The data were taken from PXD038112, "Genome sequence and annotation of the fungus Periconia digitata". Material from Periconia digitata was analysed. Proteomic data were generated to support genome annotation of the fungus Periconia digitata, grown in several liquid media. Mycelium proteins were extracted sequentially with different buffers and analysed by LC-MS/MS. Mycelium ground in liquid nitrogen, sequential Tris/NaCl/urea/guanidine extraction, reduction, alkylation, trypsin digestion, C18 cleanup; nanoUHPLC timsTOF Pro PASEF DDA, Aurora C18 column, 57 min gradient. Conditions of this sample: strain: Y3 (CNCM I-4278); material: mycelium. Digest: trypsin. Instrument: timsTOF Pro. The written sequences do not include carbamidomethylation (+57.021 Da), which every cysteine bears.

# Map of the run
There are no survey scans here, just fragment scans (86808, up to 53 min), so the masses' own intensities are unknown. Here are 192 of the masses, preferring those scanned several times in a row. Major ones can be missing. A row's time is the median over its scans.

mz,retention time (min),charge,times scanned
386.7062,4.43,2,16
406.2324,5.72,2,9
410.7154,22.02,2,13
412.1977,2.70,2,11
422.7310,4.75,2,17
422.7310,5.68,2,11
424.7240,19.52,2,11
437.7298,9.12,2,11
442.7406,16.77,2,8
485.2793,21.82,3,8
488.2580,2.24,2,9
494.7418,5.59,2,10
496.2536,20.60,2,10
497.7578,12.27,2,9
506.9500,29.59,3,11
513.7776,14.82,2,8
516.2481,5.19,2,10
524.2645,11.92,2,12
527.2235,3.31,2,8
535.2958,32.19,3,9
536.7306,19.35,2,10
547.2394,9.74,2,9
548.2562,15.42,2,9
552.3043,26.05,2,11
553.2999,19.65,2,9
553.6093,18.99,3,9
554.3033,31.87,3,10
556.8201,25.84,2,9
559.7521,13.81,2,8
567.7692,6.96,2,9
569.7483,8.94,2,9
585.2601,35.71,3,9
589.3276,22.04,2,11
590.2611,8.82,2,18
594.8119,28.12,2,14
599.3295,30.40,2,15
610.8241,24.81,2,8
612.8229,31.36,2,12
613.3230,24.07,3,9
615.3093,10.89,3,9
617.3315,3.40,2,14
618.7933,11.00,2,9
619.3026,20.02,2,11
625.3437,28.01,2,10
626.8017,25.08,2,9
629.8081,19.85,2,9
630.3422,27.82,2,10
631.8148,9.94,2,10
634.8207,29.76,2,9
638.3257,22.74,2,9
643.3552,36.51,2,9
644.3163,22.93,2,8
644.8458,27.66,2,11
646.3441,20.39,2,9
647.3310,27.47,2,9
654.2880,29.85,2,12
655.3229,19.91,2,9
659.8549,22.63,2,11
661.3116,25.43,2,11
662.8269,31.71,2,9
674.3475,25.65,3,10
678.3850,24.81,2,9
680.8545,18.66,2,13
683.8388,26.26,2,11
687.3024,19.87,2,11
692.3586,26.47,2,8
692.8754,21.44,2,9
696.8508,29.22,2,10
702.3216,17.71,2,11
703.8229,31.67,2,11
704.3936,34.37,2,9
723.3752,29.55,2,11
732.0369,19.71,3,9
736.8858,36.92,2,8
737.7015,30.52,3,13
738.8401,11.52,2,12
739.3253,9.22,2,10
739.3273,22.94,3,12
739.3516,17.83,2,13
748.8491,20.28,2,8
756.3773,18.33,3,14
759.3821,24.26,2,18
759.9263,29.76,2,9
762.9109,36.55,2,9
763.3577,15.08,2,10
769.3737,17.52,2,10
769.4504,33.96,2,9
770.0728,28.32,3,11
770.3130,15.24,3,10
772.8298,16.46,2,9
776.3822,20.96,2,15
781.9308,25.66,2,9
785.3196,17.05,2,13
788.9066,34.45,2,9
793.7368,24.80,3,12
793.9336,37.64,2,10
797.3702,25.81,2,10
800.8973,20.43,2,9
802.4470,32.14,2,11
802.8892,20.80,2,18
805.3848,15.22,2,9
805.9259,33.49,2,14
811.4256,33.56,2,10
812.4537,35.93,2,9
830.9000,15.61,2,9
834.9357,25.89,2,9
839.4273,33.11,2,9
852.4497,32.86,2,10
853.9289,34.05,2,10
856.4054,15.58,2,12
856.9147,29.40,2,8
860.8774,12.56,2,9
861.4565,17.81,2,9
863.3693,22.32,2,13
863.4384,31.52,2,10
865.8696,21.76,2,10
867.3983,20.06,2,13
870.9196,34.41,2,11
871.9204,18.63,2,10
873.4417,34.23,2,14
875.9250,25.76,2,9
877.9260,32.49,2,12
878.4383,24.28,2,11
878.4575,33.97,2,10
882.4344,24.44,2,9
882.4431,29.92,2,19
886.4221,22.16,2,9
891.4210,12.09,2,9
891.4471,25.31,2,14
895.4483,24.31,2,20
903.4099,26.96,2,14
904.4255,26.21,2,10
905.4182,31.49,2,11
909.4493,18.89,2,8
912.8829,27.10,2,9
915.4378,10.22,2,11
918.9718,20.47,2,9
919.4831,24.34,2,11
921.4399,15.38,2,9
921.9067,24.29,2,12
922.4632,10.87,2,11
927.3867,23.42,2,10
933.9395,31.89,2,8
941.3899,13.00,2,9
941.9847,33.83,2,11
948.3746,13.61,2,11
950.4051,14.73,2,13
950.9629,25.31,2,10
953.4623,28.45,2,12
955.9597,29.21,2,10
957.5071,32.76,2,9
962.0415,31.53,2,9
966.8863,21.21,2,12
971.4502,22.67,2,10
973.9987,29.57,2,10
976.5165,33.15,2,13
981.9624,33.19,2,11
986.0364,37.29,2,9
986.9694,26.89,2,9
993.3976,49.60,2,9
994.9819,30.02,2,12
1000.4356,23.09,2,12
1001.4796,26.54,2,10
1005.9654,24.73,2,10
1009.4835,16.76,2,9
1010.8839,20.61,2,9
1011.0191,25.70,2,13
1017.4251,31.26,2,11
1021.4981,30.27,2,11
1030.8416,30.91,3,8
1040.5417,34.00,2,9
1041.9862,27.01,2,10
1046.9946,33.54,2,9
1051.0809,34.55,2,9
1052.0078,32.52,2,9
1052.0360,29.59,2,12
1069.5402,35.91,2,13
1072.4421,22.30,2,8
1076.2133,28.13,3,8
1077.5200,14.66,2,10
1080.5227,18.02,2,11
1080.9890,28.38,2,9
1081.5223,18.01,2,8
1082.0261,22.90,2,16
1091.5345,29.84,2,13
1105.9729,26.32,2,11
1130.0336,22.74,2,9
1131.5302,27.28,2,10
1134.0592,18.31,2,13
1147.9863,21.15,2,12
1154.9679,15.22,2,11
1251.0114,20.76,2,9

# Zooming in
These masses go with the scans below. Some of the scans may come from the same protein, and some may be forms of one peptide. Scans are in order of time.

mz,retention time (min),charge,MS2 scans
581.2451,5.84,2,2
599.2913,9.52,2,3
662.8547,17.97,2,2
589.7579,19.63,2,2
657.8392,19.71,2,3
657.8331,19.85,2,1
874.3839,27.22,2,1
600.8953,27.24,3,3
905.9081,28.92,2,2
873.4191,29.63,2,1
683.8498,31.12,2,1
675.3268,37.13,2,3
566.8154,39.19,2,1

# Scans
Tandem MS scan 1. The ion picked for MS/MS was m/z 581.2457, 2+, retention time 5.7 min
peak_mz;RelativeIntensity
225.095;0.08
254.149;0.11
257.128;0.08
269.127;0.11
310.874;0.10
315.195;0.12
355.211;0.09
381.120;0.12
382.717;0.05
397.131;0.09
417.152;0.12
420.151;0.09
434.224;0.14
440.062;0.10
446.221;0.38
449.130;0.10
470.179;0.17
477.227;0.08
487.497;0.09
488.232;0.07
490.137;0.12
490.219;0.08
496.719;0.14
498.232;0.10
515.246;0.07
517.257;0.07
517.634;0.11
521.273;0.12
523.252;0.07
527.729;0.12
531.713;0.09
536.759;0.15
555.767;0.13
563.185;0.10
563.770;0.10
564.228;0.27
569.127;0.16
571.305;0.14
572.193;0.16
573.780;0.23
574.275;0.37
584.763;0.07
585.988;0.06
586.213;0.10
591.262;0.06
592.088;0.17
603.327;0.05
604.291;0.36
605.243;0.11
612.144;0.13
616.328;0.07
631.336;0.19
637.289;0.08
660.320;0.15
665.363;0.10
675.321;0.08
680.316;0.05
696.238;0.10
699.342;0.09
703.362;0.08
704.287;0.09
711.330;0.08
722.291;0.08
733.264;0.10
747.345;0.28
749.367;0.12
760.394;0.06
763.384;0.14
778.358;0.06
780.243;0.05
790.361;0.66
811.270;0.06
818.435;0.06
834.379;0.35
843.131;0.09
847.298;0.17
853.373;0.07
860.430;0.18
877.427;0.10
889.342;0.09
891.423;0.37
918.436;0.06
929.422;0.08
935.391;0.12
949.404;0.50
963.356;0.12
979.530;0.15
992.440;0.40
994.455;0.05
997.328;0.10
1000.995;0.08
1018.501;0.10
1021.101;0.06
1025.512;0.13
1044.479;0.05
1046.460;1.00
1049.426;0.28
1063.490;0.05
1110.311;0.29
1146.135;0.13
Peptide call: DPDSSTEDPAK
Reliability: very likely, 95%
Could also be: none
Source protein: Mitochondrial import inner membrane translocase subunit TIM50 (PDIGIT_LOCUS7857, A0A9W4XK09)
Ion assignments:
397.13  b4-H2O
660.32  y6
747.35  y7
834.38  y8
847.30  b8
949.40  y9
1046.46  y10

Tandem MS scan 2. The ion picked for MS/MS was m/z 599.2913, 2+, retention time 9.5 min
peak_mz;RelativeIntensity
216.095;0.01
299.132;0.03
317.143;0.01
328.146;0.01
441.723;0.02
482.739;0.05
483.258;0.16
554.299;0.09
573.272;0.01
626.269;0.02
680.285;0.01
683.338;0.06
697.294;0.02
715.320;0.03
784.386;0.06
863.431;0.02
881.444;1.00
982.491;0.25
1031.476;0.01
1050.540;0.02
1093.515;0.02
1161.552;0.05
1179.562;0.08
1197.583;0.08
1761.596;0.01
Peptide call: NTTPTEAPGPGR
Reliability: near certain, 99%
Could also be: none
Source protein: Mitochondrial import inner membrane translocase subunit TIM50 (PDIGIT_LOCUS7857, A0A9W4XK09)
Ion assignments:
216.10  b2
299.13  b3-H2O
317.14  b3
328.15  PTE internal
482.74  y10-H2O 2+
483.26  y5
554.30  y6
626.27  b6-H2O
683.34  y7
715.32  b7
784.39  y8
863.43  y9-H2O
881.44  y9
982.49  y10

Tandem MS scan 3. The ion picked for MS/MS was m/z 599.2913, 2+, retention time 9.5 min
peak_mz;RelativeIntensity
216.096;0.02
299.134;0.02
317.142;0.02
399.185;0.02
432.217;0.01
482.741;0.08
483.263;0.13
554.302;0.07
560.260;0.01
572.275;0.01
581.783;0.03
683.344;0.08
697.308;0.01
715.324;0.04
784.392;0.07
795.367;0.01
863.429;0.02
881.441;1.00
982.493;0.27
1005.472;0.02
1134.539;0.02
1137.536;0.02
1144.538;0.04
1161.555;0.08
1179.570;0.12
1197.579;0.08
The same precursor as scan 2 and at about the same time. Shared peaks include that scan's b3, b7, y5, y6, y7, y8, y9 and y10.
Peptide call: NTTPTEAPGPGR
Reliability: near certain, 99%
Could also be: none
Source protein: Mitochondrial import inner membrane translocase subunit TIM50 (PDIGIT_LOCUS7857, A0A9W4XK09)
Ion assignments:
216.10  b2
299.13  b3-H2O
317.14  b3
399.19  PTEA internal
432.22  y9-H2O 2+
482.74  y10-H2O 2+
483.26  y5
554.30  y6
683.34  y7
697.31  b7-H2O
715.32  b7
784.39  y8
863.43  y9-H2O
881.44  y9
982.49  y10
1005.47  b11-H2O
1197.58  precursor

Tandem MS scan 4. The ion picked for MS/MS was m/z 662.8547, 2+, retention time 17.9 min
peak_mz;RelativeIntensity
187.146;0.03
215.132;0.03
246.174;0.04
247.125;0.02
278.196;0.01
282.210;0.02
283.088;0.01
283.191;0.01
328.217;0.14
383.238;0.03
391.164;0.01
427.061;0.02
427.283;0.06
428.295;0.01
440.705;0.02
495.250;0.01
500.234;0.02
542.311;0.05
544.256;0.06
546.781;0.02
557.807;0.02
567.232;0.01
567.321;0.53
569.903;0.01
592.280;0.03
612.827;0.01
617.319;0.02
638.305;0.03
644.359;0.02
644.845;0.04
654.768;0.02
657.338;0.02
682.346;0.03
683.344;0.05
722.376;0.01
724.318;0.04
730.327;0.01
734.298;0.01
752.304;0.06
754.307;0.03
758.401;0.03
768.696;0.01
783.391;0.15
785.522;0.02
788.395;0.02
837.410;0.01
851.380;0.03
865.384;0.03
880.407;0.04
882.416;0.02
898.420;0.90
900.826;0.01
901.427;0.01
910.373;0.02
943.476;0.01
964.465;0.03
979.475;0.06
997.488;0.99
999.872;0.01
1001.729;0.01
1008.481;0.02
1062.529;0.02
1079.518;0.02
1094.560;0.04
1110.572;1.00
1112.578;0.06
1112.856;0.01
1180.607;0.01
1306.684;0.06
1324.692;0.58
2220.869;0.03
Peptide call: TIIVDTDPSHVK
Reliability: near certain, 99%
Could also be: none
Source protein: Mitochondrial import inner membrane translocase subunit TIM50 (PDIGIT_LOCUS7857, A0A9W4XK09)
Ion assignments:
187.15  a2
328.22  b3
383.24  y3
427.28  b4
440.71  y8-H2O 2+
542.31  b5
546.78  y10-H2O 2+
567.32  y5
682.35  y6
783.39  y7
880.41  y8-H2O
898.42  y8
979.48  y9-H2O
997.49  y9
1079.52  b10
1110.57  y10
1324.69  precursor

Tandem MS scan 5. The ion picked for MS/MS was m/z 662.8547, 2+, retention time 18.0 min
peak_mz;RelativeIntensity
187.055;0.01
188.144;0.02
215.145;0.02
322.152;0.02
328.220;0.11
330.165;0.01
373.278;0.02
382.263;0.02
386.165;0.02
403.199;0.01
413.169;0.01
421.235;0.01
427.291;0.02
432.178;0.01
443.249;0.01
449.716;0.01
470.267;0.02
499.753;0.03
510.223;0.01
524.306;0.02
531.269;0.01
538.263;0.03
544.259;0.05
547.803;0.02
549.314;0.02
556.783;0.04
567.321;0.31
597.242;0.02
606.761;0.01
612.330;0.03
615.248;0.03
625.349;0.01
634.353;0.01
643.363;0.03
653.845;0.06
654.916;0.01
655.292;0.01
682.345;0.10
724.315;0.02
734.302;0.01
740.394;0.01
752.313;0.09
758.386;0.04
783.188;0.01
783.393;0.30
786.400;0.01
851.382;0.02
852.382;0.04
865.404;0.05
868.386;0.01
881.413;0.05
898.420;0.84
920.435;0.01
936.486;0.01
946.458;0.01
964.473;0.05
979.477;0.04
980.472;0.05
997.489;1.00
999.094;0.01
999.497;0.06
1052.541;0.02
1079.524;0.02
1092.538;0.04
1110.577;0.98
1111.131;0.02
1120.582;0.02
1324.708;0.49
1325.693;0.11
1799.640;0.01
Same precursor as scan 4 and at about the same time. Recurring here: scan 4's b4, b10, y5, y6, y7, y8, y9 and y10.
Peptide call: TIIVDTDPSHVK
Reliability: near certain, 99%
Could also be: none
Source protein: Mitochondrial import inner membrane translocase subunit TIM50 (PDIGIT_LOCUS7857, A0A9W4XK09)
Ion assignments:
328.22  b3
427.29  b4
449.72  y8 2+
470.27  y4
524.31  b5-H2O
531.27  b10-H2O 2+
549.31  y5-H2O
567.32  y5
612.33  y11 2+
625.35  b6-H2O
643.36  b6
653.85  precursor-H2O 2+
682.35  y6
758.39  b7
783.39  y7
898.42  y8
979.48  y9-H2O
980.47  y9-NH3
997.49  y9
1079.52  b10
1110.58  y10
1324.71  precursor

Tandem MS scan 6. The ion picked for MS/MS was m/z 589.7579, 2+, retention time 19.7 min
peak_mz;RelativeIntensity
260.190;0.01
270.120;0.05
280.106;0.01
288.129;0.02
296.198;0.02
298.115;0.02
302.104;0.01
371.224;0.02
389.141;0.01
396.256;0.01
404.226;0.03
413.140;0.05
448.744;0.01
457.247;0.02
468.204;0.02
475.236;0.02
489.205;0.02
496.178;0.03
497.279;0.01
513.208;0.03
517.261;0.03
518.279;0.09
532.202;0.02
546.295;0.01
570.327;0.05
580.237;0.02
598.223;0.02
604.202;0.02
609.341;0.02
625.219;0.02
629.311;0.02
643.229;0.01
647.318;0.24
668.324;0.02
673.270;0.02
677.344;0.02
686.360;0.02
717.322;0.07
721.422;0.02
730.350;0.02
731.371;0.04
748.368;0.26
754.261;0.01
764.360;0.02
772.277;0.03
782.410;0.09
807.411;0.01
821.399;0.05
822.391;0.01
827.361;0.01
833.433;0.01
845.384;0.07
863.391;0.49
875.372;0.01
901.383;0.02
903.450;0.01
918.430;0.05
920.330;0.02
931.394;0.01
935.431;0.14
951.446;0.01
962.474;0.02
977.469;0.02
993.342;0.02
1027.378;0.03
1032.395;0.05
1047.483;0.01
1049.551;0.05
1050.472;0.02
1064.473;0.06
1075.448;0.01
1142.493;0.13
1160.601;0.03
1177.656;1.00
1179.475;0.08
Peptide call: EWDTEEEIK
Reliability: near certain, 99%
Could also be: none
Source protein: Mitochondrial import inner membrane translocase subunit TIM50 (PDIGIT_LOCUS7857, A0A9W4XK09)
Ion assignments:
260.19  y2
288.13  a2
298.12  b2-H2O
371.22  y3-H2O
413.14  b3-H2O
518.28  y4
532.20  b4
629.31  y5-H2O
643.23  b5-H2O
647.32  y5
730.35  y6-H2O
748.37  y6
772.28  b6-H2O
845.38  y7-H2O
863.39  y7
1032.40  b8

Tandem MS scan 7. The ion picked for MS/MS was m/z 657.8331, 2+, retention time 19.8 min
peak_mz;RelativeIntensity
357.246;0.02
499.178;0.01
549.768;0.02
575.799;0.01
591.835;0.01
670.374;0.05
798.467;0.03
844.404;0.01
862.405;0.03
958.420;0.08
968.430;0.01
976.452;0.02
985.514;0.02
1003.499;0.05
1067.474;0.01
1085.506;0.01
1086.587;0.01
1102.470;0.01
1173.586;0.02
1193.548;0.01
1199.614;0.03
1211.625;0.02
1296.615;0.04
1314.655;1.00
Peptide call: DNTWKPTDPIK
Reliability: very likely, 90%
Could also be: none
Source protein: Mitochondrial import inner membrane translocase subunit TIM50 (PDIGIT_LOCUS7857, A0A9W4XK09)
Ion assignments:
357.25  y3
670.37  y6
798.47  y7
958.42  b8

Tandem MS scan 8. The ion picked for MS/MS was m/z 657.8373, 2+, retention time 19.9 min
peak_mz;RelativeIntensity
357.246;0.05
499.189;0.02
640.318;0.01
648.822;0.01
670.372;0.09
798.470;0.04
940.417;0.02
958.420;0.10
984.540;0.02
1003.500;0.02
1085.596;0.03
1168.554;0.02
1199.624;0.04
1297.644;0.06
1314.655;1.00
The same precursor as scan 7 and at about the same time. Shared peaks include that scan's b8, y3, y6 and y7.
Peptide call: DNTWKPTDPIK
Reliability: near certain, 99%
Could also be: none
Source protein: Mitochondrial import inner membrane translocase subunit TIM50 (PDIGIT_LOCUS7857, A0A9W4XK09)
Ion assignments:
357.25  y3
499.19  b4-H2O
648.82  precursor-H2O 2+
670.37  y6
798.47  y7
940.42  b8-H2O
958.42  b8
984.54  y8
1085.60  y9
1168.55  b10
1199.62  y10
1314.66  precursor

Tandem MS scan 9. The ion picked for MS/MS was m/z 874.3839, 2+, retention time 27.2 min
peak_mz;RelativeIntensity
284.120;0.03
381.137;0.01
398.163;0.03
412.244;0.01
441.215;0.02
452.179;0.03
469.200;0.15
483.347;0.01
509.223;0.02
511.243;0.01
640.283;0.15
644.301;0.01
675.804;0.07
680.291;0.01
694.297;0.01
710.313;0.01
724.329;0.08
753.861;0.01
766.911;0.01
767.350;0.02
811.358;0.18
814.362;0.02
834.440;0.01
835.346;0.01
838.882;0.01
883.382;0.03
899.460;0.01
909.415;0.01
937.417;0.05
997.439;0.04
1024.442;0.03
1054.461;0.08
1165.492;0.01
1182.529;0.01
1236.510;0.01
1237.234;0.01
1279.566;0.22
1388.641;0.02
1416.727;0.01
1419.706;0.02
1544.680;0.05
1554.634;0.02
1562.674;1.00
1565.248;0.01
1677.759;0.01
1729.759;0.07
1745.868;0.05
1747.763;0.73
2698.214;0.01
Peptide call: ANPDAPQGWSPDAMYK
Reliability: near certain, 99%
Could also be: none
Source protein: Mitochondrial import inner membrane translocase subunit TIM50 (PDIGIT_LOCUS7857, A0A9W4XK09)
Ion assignments:
284.12  PDA internal
381.14  b4-NH3
398.16  b4
441.22  y3
452.18  b5-NH3
469.20  b5
640.28  y11 2+
675.80  y12 2+
724.33  y6
811.36  y7
909.42  a9
937.42  b9
997.44  y8
1024.44  b10
1054.46  y9
1165.49  y10-NH3
1182.53  y10
1236.51  b12
1279.57  y11
1544.68  y14-H2O
1562.67  y14
1747.76  precursor

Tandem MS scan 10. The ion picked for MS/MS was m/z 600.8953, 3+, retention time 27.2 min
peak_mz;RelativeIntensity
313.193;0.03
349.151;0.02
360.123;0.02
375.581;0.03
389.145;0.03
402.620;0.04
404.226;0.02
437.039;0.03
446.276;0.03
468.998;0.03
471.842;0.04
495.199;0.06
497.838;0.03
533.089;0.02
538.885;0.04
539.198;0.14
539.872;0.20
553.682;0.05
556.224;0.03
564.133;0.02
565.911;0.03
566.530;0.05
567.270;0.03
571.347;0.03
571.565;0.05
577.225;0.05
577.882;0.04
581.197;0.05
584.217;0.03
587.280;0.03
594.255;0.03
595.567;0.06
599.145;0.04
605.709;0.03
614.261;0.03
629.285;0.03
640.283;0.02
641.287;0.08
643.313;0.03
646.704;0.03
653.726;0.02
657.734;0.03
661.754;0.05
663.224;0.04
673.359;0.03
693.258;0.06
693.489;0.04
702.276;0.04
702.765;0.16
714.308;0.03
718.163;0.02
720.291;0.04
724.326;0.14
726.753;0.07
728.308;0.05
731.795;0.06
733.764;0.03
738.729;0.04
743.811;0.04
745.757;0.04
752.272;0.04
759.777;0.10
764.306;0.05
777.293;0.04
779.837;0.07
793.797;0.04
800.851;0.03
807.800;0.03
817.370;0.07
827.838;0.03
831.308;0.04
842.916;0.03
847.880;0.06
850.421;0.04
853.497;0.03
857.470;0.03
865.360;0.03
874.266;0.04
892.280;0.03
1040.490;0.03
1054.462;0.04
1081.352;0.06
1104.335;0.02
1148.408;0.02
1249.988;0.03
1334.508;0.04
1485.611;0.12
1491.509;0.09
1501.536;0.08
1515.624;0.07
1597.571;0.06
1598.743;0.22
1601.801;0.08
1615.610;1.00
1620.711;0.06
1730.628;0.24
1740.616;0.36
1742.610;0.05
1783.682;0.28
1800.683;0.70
Peptide call: no confident match

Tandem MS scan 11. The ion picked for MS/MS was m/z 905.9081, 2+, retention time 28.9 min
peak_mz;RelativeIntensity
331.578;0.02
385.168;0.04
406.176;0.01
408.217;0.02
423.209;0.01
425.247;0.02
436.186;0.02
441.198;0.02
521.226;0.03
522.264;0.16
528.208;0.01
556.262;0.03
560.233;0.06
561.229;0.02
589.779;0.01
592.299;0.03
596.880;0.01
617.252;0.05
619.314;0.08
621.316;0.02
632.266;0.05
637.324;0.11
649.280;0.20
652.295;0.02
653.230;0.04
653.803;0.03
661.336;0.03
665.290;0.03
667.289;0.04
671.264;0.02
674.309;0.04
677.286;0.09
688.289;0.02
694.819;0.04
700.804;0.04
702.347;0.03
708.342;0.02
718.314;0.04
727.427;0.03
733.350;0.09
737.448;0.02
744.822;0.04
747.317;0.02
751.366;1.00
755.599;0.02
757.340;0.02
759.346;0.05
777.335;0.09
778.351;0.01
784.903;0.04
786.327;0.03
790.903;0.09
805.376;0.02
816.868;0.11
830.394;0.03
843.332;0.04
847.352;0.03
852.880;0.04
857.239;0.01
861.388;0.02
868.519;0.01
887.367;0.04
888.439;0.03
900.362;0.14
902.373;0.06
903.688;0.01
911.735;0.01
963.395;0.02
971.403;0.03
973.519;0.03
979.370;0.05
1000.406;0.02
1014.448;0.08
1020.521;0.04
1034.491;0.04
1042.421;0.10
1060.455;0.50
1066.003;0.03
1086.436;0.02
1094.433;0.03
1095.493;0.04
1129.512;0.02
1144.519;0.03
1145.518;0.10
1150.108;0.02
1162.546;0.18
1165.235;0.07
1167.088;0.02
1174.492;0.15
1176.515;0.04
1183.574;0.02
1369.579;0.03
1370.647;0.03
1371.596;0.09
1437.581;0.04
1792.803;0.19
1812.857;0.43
Peptide call: QTPNPVNPGEQPEFDAA
Reliability: very likely, 90%
Could also be: none
Source protein: Mitochondrial import inner membrane translocase subunit TIM50 (PDIGIT_LOCUS7857, A0A9W4XK09)
Ion assignments:
441.20  b4
521.23  b5-NH3
522.26  PNPVN internal
560.23  PEFDA internal
619.31  b6-H2O
637.32  b6
649.28  y6
733.35  b7-H2O
751.37  b7
777.34  y7
830.39  b8-H2O
963.40  y9
1034.49  b10
1042.42  y10-H2O
1060.46  y10
1144.52  b11-H2O
1145.52  b11-NH3
1162.55  b11
1174.49  y11
1370.65  b13-H2O
1371.60  b13-NH3

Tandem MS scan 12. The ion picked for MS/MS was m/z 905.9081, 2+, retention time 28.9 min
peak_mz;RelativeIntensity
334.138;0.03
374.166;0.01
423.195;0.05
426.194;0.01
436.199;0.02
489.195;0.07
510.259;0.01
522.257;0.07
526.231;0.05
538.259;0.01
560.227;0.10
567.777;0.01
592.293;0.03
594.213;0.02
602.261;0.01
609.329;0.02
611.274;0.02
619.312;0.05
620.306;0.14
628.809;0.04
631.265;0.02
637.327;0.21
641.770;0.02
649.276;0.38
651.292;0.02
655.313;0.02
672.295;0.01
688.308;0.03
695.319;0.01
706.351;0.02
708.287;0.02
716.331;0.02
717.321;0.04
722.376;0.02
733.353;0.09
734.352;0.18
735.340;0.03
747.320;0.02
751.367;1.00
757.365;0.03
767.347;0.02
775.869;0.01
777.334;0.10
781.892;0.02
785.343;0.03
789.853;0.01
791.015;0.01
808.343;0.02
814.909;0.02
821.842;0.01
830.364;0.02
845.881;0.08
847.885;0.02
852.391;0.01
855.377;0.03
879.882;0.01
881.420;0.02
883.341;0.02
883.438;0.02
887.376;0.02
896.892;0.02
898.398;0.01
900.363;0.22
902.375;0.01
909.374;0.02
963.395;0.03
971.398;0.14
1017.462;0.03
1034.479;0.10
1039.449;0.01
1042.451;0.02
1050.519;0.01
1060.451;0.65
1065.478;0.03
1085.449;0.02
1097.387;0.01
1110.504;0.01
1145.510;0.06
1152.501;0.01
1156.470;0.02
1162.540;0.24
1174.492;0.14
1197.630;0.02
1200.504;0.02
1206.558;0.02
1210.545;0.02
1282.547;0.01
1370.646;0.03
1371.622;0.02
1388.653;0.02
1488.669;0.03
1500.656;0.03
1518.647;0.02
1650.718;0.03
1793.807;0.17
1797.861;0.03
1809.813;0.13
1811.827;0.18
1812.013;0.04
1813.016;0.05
Same precursor as scan 11 and at about the same time. Recurring here: scan 11's b7, b10, b11, y6, y7, y9, y10 and y11.
Peptide call: QTPNPVNPGEQPEFDAA
Reliability: near certain, 99%
Could also be: none
Source protein: Mitochondrial import inner membrane translocase subunit TIM50 (PDIGIT_LOCUS7857, A0A9W4XK09)
Ion assignments:
334.14  FDA internal
374.17  PEF internal
423.20  b4-H2O
489.20  PEFD internal
538.26  b5
560.23  PEFDA internal
609.33  a6
619.31  b6-H2O
620.31  b6-NH3
631.27  y6-H2O
637.33  b6
649.28  y6
733.35  b7-H2O
734.35  b7-NH3
751.37  b7
777.33  y7
896.89  precursor-H2O 2+
963.40  y9
1017.46  b10-NH3
1034.48  b10
1042.45  y10-H2O
1060.45  y10
1145.51  b11-NH3
1156.47  y11-H2O
1162.54  b11
1174.49  y11
1371.62  b13-NH3
1388.65  b13
1650.72  b15

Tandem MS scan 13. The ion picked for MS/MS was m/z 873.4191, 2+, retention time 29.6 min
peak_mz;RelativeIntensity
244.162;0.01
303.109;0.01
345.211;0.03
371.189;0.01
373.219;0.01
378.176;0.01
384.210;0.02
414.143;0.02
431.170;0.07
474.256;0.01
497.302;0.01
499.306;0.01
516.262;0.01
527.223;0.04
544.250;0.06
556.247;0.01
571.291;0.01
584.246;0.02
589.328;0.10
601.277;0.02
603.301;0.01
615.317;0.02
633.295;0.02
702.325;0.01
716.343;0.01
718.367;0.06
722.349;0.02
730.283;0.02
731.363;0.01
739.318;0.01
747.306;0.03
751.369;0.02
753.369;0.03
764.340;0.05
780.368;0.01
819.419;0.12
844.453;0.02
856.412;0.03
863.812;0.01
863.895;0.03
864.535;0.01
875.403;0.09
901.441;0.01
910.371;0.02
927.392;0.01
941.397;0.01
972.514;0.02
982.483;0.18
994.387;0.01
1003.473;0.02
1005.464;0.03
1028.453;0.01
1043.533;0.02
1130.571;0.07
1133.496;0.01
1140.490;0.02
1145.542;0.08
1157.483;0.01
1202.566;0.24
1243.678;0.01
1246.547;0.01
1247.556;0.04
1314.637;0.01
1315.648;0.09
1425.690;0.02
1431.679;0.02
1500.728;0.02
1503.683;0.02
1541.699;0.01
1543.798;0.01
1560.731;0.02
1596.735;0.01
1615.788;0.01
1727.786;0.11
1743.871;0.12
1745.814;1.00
Peptide call: MNGQLGYYTEPTFPK
Reliability: very likely, 90%
Could also be: none
Source protein: Mitochondrial import inner membrane translocase subunit TIM50 (PDIGIT_LOCUS7857, A0A9W4XK09)
Ion assignments:
244.16  y2
303.11  b3
373.22  y3-H2O
414.14  b4-NH3
431.17  b4
527.22  b5-NH3
544.25  b5
584.25  b6-NH3
589.33  y5
601.28  b6
718.37  y6
722.35  y12 2+
747.31  b7-NH3
764.34  b7
819.42  y7
910.37  b8-NH3
927.39  b8
982.48  y8
1028.45  b9
1145.54  y9
1157.48  b10
1202.57  y10
1315.65  y11
1425.69  y12-H2O
1500.73  y13
1596.74  y14-H2O
1745.81  precursor

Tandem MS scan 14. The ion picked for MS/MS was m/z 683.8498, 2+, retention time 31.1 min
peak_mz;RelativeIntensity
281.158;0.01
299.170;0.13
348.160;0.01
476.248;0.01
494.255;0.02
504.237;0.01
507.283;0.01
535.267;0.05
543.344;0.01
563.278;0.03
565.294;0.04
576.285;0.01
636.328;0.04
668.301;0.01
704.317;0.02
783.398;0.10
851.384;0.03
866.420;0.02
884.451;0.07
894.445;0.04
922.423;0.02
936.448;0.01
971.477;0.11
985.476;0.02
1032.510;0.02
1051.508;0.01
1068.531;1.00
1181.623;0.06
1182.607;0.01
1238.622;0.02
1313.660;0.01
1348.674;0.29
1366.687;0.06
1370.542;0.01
Peptide call: QGIPSTFAAEFAK
Reliability: near certain, 99%
Could also be: none
Source protein: Mitochondrial import inner membrane translocase subunit TIM50 (PDIGIT_LOCUS7857, A0A9W4XK09)
Ion assignments:
281.16  b3-H2O
299.17  b3
476.25  y4-H2O
494.26  y4
565.29  y5
636.33  y6
783.40  y7
866.42  y8-H2O
884.45  y8
971.48  y9
985.48  b10-NH3
1051.51  y10-NH3
1068.53  y10
1181.62  y11
1238.62  y12
1366.69  precursor

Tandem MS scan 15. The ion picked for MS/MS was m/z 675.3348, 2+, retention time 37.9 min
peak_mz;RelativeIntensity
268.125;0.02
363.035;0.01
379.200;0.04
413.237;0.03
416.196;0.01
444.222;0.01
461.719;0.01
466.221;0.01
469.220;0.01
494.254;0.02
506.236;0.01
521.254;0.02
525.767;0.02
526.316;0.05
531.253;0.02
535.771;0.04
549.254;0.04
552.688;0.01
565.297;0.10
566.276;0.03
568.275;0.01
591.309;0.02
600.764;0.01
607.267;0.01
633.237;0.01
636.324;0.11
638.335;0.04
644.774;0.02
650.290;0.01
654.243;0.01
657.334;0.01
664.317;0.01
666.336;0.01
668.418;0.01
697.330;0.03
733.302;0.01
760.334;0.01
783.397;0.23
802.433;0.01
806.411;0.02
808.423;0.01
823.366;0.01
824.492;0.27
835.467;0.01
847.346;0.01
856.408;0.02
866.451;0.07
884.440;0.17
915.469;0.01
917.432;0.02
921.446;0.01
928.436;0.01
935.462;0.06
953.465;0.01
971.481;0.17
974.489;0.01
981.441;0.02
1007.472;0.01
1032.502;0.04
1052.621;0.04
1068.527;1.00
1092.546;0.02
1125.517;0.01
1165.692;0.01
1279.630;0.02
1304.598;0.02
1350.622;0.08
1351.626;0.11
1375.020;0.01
Relative to scan 14, this peptide measures about 17.03 Da lighter. Recurring here: scan 14's y4, y5, y6, y7, y8, y9 and y10.
Peptide call: [Gln->pyro-Glu]-QGIPSTFAAEFAK
Reliability: near certain, 99%
Could also be: none
Source protein: Mitochondrial import inner membrane translocase subunit TIM50 (PDIGIT_LOCUS7857, A0A9W4XK09)
Ion assignments:
379.20  b4
466.22  b5
494.25  y4
525.77  y10-H2O 2+
549.25  b6-H2O
565.30  y5
591.31  y11 2+
636.32  y6
666.34  precursor-H2O 2+
697.33  b7-NH3
783.40  y7
856.41  b9
866.45  y8-H2O
884.44  y8
953.47  y9-H2O
971.48  y9
1068.53  y10
Apparently also in the isolation window: AILDIPIPASALR, 2+, precursor 675.41. Ions: b4 413.24, b5 526.32, y8 824.49, y11 1165.69

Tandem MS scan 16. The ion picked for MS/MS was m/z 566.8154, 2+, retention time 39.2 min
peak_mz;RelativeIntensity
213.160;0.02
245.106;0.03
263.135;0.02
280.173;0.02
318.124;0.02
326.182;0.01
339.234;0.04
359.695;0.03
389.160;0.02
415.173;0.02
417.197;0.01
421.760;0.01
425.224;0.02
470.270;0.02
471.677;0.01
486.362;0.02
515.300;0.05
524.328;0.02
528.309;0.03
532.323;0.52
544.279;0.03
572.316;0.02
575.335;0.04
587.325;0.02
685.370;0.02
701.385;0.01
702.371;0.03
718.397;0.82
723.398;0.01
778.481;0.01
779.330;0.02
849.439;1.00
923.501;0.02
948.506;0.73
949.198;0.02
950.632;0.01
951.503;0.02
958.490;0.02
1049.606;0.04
Peptide call: ALVMWPLFR
Reliability: near certain, 99%
Could also be: none
Source protein: Mitochondrial import inner membrane translocase subunit TIM50 (PDIGIT_LOCUS7857, A0A9W4XK09)
Ion assignments:
213.16  LV internal
318.12  MW internal
425.22  y6 2+
515.30  y4-NH3
532.32  y4
718.40  y5
849.44  y6
948.51  y7

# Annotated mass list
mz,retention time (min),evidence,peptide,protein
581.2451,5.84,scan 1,DPDSSTEDPAK,Mitochondrial import inner membrane translocase subunit TIM50 (A0A9W4XK09)
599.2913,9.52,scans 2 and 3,NTTPTEAPGPGR,Mitochondrial import inner membrane translocase subunit TIM50 (A0A9W4XK09)
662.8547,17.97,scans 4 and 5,TIIVDTDPSHVK,Mitochondrial import inner membrane translocase subunit TIM50 (A0A9W4XK09)
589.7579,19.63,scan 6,EWDTEEEIK,Mitochondrial import inner membrane translocase subunit TIM50 (A0A9W4XK09)
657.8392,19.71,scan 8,DNTWKPTDPIK,Mitochondrial import inner membrane translocase subunit TIM50 (A0A9W4XK09)
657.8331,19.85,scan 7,DNTWKPTDPIK,Mitochondrial import inner membrane translocase subunit TIM50 (A0A9W4XK09)
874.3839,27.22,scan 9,ANPDAPQGWSPDAMYK,Mitochondrial import inner membrane translocase subunit TIM50 (A0A9W4XK09)
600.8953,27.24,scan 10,unknown,-
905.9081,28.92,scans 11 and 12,QTPNPVNPGEQPEFDAA,Mitochondrial import inner membrane translocase subunit TIM50 (A0A9W4XK09)
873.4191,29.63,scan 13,MNGQLGYYTEPTFPK,Mitochondrial import inner membrane translocase subunit TIM50 (A0A9W4XK09)
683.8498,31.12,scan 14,QGIPSTFAAEFAK,Mitochondrial import inner membrane translocase subunit TIM50 (A0A9W4XK09)
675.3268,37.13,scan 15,[Gln->pyro-Glu]-QGIPSTFAAEFAK,Mitochondrial import inner membrane translocase subunit TIM50 (A0A9W4XK09)
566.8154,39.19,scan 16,ALVMWPLFR,Mitochondrial import inner membrane translocase subunit TIM50 (A0A9W4XK09)

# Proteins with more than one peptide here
- Scans 1, 2, 3, 4, 5, 6, 7, 8, 9, 11, 12, 13, 14, 15 and 16: 10 peptides of Mitochondrial import inner membrane translocase subunit TIM50 (PDIGIT_LOCUS7857, A0A9W4XK09). These scans cover residues 45-55, 62-78, 84-95, 125-137, 148-158, 207-231, 237-251, 326-334 and 358-369 of its 571 residues.